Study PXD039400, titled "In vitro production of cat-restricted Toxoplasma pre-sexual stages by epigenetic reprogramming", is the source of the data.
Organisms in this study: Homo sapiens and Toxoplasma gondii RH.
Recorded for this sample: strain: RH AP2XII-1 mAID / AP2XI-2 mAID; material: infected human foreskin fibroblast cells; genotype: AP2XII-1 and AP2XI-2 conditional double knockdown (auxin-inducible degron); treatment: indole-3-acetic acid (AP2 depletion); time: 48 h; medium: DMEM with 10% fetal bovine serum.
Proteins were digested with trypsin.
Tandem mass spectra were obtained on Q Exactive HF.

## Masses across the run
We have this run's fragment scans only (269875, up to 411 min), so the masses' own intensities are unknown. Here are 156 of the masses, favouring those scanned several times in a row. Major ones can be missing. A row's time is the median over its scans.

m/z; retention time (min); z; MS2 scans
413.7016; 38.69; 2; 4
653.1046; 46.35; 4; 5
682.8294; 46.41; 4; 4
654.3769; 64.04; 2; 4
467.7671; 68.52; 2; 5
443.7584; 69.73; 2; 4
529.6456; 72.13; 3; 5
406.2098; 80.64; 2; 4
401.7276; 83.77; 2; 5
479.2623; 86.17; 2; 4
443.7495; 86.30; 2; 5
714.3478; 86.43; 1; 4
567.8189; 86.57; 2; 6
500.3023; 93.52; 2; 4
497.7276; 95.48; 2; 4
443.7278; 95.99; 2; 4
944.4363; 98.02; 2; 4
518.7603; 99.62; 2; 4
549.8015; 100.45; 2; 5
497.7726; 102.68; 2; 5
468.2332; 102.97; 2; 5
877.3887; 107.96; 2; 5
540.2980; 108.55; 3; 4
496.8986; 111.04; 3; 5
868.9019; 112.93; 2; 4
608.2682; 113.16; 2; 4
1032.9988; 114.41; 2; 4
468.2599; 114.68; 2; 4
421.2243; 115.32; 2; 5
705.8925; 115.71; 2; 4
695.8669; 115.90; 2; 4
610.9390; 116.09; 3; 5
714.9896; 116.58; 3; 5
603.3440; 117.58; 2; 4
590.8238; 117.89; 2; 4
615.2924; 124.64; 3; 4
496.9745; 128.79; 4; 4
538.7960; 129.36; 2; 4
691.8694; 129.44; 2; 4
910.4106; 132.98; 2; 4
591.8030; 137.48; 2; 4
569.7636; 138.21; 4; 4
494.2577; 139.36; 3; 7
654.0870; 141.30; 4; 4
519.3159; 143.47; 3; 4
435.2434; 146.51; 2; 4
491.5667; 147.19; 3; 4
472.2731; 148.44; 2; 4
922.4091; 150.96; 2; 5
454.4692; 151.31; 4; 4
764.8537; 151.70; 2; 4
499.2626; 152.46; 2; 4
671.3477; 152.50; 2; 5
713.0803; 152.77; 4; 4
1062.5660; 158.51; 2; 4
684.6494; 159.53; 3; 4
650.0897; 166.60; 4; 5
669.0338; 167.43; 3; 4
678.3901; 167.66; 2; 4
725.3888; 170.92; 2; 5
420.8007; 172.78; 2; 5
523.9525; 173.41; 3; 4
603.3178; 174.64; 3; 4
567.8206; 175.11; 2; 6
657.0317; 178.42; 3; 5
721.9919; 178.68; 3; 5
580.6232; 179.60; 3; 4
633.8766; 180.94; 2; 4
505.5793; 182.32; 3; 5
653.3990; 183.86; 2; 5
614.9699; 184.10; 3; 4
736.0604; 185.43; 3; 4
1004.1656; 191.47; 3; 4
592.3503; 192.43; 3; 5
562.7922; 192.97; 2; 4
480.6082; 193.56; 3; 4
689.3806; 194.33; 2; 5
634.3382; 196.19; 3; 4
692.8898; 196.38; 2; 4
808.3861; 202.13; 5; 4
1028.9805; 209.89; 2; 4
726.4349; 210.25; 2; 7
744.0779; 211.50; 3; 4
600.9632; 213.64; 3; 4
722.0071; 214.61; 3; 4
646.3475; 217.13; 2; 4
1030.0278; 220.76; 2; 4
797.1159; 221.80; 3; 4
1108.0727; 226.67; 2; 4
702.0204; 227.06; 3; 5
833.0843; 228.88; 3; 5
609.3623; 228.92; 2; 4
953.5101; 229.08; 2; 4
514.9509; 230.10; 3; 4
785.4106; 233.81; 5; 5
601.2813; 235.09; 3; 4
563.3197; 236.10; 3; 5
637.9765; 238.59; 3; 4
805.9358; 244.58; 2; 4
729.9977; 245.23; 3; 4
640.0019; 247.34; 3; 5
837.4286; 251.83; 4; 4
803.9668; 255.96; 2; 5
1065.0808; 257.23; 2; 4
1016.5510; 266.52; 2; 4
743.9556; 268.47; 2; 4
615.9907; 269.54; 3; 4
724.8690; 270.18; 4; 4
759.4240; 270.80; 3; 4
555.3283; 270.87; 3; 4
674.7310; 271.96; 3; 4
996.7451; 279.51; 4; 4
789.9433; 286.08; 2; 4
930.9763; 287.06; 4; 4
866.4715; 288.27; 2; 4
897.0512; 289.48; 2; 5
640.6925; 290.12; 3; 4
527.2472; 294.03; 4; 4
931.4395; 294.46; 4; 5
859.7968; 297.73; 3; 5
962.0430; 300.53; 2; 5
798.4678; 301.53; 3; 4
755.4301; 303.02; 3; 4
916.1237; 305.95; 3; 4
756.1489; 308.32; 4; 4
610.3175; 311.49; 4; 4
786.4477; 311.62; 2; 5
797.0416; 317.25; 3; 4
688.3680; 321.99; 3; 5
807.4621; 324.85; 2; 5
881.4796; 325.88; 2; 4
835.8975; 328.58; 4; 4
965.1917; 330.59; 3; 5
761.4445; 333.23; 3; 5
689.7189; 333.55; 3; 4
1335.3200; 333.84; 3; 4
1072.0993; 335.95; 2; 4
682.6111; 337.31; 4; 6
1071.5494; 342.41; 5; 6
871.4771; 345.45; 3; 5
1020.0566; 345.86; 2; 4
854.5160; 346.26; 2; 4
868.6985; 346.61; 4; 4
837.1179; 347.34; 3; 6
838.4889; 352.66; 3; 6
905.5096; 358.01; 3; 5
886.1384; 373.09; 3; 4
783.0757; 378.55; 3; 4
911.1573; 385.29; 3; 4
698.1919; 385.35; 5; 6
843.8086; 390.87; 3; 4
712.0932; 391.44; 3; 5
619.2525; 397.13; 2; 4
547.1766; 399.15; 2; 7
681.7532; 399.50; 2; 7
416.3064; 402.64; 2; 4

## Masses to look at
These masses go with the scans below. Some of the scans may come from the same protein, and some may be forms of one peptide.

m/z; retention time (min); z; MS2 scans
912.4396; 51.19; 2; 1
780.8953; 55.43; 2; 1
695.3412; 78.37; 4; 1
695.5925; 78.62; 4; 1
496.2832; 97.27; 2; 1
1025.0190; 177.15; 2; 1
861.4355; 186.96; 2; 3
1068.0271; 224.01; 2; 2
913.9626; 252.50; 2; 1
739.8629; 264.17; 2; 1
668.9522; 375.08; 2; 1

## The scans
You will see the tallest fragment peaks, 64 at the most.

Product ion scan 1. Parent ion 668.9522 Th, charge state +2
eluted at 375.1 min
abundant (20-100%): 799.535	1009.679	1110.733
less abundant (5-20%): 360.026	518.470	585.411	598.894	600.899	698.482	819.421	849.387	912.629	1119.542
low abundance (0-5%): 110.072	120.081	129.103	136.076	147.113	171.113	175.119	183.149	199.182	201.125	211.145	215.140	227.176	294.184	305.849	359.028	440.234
Best candidate: LLTPLTLLLLAR
Confidence: confident
Fragment annotation: 175.119 y1; 183.149 PL-28 internal; 199.182 a2; 211.145 PL internal; 215.140 LT internal; 227.176 b2; 585.411 y5; 799.535 y7; 912.629 y8; 1009.679 y9; 1110.733 y10

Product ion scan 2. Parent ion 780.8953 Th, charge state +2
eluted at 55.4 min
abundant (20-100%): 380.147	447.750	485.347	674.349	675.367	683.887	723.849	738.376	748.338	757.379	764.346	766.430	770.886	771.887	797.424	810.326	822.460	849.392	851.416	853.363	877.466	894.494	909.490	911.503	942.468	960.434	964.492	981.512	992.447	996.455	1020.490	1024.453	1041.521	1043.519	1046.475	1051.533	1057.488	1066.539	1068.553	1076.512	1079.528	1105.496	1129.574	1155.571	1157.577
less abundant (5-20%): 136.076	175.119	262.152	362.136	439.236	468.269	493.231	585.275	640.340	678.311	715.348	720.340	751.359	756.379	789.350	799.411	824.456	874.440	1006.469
Best candidate: (ac)-SSYLSSPPSQGRPR
Confidence: probable
Fragment annotation: 136.076 immonium Y; 175.119 y1; 362.136 b3-18; 380.147 b3; 439.236 y8-17^2; 447.750 y8^2; 468.269 y4-17; 493.231 b4; 764.346 b7; 771.887 precursor-18^2; 877.466 y8-17; 894.494 y8; 964.492 y9-17; 981.512 y9; 1051.533 y10-17; 1068.553 y10

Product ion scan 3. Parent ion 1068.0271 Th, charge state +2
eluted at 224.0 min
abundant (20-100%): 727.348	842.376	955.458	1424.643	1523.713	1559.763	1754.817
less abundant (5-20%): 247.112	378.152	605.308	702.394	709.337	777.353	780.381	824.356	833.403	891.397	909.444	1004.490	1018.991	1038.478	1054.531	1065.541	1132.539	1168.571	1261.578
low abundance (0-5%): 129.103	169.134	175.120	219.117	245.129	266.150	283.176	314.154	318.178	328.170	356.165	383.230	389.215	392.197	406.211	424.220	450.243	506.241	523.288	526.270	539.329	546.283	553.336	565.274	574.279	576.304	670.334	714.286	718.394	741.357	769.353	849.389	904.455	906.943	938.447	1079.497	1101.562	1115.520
Best candidate: SAPSVVAVYEQLNPDDAFGR
Confidence: confident
Fragment annotation: 175.120 y1; 424.220 b5-18; 450.243 y4; 523.288 b6-18; 565.274 y5; 777.353 y7; 891.397 y8; 1004.490 y9; 1115.520 y10-17; 1132.539 y10; 1261.578 y11; 1424.643 y12; 1523.713 y13

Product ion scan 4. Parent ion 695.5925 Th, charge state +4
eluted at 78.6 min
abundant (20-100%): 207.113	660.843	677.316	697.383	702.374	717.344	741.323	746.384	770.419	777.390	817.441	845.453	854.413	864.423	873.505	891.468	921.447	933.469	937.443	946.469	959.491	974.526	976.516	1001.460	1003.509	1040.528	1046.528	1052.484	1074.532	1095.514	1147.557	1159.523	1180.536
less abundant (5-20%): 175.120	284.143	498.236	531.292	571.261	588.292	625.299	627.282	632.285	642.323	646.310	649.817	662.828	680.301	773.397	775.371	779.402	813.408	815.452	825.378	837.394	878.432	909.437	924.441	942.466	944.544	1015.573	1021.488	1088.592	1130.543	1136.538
Best candidate: IAPSSPADFHSVAAESHAGEGVGLNTEK with an M+1 precursor
Confidence: possible
Fragment annotation: 649.817 y13^2; 775.371 b16-18^2; 817.441 y8; 878.432 y18^2; 946.469 y9; 1003.509 y10; 1074.532 y11

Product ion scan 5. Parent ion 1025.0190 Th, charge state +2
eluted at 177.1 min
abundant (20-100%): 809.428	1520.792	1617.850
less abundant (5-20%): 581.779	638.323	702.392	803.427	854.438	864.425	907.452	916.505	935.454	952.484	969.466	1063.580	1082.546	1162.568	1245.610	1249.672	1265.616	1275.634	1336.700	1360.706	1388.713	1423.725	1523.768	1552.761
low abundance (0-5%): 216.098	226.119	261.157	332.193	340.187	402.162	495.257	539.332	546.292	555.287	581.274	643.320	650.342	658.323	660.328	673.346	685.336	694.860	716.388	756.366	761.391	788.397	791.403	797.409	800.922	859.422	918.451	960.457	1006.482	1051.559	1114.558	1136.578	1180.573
Best candidate: SQSQPPSSSVFLSAVEIER with an M+1 precursor
Confidence: confident
Fragment annotation: 216.098 b2; 226.119 QP internal; 546.292 y4; 716.388 y6; 800.922 y15-17^2; 803.427 y7; 809.428 y15^2; 916.505 y8; 1063.580 y9; 1245.610 b12; 1249.672 y11; 1336.700 y12; 1423.725 y13; 1520.792 y14; 1617.850 y15

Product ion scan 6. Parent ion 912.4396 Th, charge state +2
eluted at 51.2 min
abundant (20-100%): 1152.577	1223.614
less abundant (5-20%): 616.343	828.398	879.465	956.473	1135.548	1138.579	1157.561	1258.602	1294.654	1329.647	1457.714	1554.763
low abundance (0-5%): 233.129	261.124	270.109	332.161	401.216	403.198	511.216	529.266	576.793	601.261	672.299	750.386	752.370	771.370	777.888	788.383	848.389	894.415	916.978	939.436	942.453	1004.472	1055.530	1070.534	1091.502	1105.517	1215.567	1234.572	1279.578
Best candidate: GPDPYAAPVQGNQQPER
Confidence: confident
Fragment annotation: 233.129 PY-28 internal; 261.124 PY internal; 270.109 b3; 332.161 PYA internal; 401.216 y3; 403.198 PYAA internal; 576.793 y10^2; 601.261 b6; 672.299 b7; 771.370 y6; 777.888 y14^2; 828.398 y7; 939.436 y8-17; 1055.530 y9; 1135.548 y10-17; 1152.577 y10; 1223.614 y11; 1294.654 y12; 1457.714 y13; 1554.763 y14

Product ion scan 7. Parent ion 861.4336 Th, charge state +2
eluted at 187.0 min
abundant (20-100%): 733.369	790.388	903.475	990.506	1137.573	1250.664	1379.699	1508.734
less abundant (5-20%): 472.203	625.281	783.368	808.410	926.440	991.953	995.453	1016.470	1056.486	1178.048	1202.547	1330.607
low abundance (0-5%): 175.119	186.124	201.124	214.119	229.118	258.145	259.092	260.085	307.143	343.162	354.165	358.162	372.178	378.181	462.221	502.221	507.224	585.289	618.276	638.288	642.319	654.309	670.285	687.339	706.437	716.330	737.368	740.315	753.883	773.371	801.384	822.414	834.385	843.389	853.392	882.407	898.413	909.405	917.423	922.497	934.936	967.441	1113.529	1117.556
Best candidate: NVEEIFSLGPSC(cam)TLR
Confidence: confident
Fragment annotation: 175.119 y1; 186.124 a2; 201.124 SL internal; 214.119 b2; 229.118 VE internal; 258.145 SLG internal; 259.092 EE internal; 343.162 b3; 354.165 EEI-18 internal; 358.162 VEE internal; 372.178 EEI internal; 472.203 b4; 585.289 b5; 733.369 y6; 790.388 y7; 801.384 b7-18; 903.475 y8; 990.506 y9; 1137.573 y10; 1250.664 y11; 1379.699 y12; 1508.734 y13

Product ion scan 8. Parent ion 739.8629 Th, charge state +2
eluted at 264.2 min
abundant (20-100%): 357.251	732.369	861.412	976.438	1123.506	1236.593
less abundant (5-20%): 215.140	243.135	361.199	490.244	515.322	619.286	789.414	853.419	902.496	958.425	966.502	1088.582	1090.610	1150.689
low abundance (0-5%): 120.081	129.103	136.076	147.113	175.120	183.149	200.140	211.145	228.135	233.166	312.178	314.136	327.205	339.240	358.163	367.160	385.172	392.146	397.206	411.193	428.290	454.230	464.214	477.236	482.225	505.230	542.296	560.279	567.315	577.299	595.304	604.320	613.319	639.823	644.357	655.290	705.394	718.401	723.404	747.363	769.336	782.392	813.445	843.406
Best candidate: LELFDELEEWR
Confidence: confident
Fragment annotation: 120.081 immonium F; 175.120 y1; 215.140 a2; 243.135 b2; 358.163 DEL internal; 361.199 y2; 392.146 FDE internal; 490.244 y3; 505.230 ELFD internal; 619.286 y4; 732.369 y5; 747.363 b6; 843.406 y6-18; 861.412 y6; 958.425 y7-18; 976.438 y7; 1123.506 y8; 1236.593 y9

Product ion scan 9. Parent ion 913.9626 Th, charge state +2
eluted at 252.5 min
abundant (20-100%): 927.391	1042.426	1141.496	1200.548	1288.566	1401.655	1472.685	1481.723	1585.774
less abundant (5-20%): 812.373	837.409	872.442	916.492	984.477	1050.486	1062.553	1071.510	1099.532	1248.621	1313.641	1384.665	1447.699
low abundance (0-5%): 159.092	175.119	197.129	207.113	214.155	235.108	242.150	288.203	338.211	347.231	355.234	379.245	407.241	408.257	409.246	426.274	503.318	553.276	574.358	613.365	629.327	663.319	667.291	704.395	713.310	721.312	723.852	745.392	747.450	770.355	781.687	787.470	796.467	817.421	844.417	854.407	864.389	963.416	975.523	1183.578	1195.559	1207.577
Best candidate: QLLAIFVDDVC(cam)SQYR
Confidence: confident
Fragment annotation: 175.119 y1; 214.155 a2; 242.150 b2; 338.211 b3-17; 355.234 b3; 408.257 b4-18; 409.246 b4-17; 426.274 b4; 553.276 y4; 713.310 y5; 812.373 y6; 1042.426 y8; 1141.496 y9; 1288.566 y10; 1401.655 y11; 1472.685 y12; 1585.774 y13

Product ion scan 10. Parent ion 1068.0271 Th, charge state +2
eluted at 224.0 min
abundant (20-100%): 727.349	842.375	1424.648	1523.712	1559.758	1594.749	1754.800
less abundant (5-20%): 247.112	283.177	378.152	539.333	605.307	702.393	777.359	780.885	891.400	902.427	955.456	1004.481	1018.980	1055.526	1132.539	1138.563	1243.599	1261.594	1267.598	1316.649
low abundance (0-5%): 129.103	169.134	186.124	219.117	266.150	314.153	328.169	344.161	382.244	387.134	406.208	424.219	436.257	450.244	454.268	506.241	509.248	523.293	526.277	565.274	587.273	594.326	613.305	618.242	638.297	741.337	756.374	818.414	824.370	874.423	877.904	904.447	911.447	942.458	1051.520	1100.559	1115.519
Same precursor as scan 3 and at about the same time. The peaks in common include scan 3's y5, y7, y8, y9, y10, y11, y12 and y13.
Best candidate: SAPSVVAVYEQLNPDDAFGR
Confidence: confident
Fragment annotation: 424.219 b5-18; 450.244 y4; 454.268 PSVVA internal; 523.293 b6-18; 565.274 y5; 594.326 b7-18; 777.359 y7; 891.400 y8; 1004.481 y9; 1115.519 y10-17; 1132.539 y10; 1261.594 y11; 1424.648 y12; 1523.712 y13; 1594.749 y14

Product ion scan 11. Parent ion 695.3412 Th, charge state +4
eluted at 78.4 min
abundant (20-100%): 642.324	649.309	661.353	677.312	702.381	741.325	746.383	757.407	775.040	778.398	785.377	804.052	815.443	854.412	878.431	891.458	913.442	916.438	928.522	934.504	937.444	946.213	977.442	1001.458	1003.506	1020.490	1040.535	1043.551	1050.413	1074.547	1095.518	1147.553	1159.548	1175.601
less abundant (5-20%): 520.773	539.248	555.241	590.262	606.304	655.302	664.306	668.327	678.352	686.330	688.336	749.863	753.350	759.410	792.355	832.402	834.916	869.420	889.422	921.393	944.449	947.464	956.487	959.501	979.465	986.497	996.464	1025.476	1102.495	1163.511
Best candidate: IAPSSPADFHSVAAESHAGEGVGLNTEK
Confidence: probable
Fragment annotation: 555.241 PSSPAD internal; 606.304 y12^2; 649.309 y26^4; 661.353 y6; 749.863 y15^2; 775.040 y23^3; 785.377 y16^2; 804.052 y24^3; 834.916 y17^2; 869.420 y18-18^2; 878.431 y18^2; 1003.506 y10; 1020.490 y20^2; 1074.547 y11

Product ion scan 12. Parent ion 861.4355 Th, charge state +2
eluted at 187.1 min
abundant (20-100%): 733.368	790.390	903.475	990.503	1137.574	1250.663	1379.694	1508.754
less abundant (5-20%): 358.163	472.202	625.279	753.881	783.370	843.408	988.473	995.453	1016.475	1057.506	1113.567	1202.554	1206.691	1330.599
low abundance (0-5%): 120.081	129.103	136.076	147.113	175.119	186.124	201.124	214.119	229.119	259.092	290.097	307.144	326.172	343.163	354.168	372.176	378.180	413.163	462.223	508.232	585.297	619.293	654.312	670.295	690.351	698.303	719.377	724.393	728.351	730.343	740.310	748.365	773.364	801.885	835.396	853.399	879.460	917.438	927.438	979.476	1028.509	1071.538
Same precursor as scan 7 and at about the same time. Recurring here: that scan's y6, y7, y8, y9, y10, y11, y12 and y13.
Best candidate: NVEEIFSLGPSC(cam)TLR
Confidence: confident
Fragment annotation: 120.081 immonium F; 175.119 y1; 186.124 a2; 201.124 SL internal; 214.119 b2; 229.119 VE internal; 259.092 EE internal; 343.163 b3; 354.168 EEI-18 internal; 358.163 VEE internal; 372.176 EEI internal; 472.202 b4; 585.297 b5; 619.293 y5-17; 690.351 y12^2; 733.368 y6; 773.364 y7-17; 790.390 y7; 903.475 y8; 990.503 y9; 1137.574 y10; 1250.663 y11; 1379.694 y12; 1508.754 y13

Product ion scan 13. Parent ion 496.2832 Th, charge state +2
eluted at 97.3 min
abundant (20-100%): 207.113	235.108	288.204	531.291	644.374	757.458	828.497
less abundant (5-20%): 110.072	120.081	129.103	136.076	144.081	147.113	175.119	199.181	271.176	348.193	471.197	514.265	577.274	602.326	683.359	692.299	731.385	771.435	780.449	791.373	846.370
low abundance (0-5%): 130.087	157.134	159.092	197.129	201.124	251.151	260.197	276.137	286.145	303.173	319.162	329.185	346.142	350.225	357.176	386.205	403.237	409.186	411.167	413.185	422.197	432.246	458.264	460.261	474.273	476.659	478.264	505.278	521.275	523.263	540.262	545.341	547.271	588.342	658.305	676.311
Best candidate: YALIGADLR
Confidence: confident
Fragment annotation: 136.076 immonium Y; 175.119 y1; 207.113 a2; 235.108 b2; 271.176 y2-17; 288.204 y2; 348.193 b3; 357.176 IGAD internal; 386.205 y3-17; 474.273 y4; 514.265 y5-17; 531.291 y5; 644.374 y6; 757.458 y7; 828.497 y8

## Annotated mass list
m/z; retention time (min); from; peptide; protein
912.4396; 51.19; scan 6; GPDPYAAPVQGNQQPER; [phosphatase 2A protein]-leucine-carboxy methyltransferase (A0A7J6JZH1)
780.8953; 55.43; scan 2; (ac)-SSYLSSPPSQGRPR; [phosphatase 2A protein]-leucine-carboxy methyltransferase (A0A7J6JZH1)
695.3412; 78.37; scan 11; IAPSSPADFHSVAAESHAGEGVGLNTEK; [phosphatase 2A protein]-leucine-carboxy methyltransferase (A0A7J6JZH1)
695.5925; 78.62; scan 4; IAPSSPADFHSVAAESHAGEGVGLNTEK with an M+1 precursor (uncertain); [phosphatase 2A protein]-leucine-carboxy methyltransferase (A0A7J6JZH1), if the peptide is right
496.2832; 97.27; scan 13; YALIGADLR; [phosphatase 2A protein]-leucine-carboxy methyltransferase (A0A7J6JZH1)
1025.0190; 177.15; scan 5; SQSQPPSSSVFLSAVEIER with an M+1 precursor; [phosphatase 2A protein]-leucine-carboxy methyltransferase (A0A7J6JZH1)
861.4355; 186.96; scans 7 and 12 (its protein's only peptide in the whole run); NVEEIFSLGPSC(cam)TLR; Toxoplasma gondii family A protein (V4ZRE1) (rests on one peptide)
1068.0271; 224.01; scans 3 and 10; SAPSVVAVYEQLNPDDAFGR; [phosphatase 2A protein]-leucine-carboxy methyltransferase (A0A7J6JZH1)
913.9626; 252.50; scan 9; QLLAIFVDDVC(cam)SQYR; [phosphatase 2A protein]-leucine-carboxy methyltransferase (A0A7J6JZH1)
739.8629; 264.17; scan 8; LELFDELEEWR; [phosphatase 2A protein]-leucine-carboxy methyltransferase (A0A7J6JZH1)
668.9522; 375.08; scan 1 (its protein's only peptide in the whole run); LLTPLTLLLLAR; Uncharacterized protein (A0A7J6K2R3) (rests on one peptide)

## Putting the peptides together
- Scans 2, 3, 5, 6, 8, 9, 10, 11 and 13: 8 peptides of [phosphatase 2A protein]-leucine-carboxy methyltransferase (TGRH88_040490, A0A7J6JZH1, Toxoplasma gondii). These scans cover residues 2-15, 38-54, 121-135, 143-161, 233-269, 318-337 and 398-408 of its 449 residues. Scan 4 may belong here too.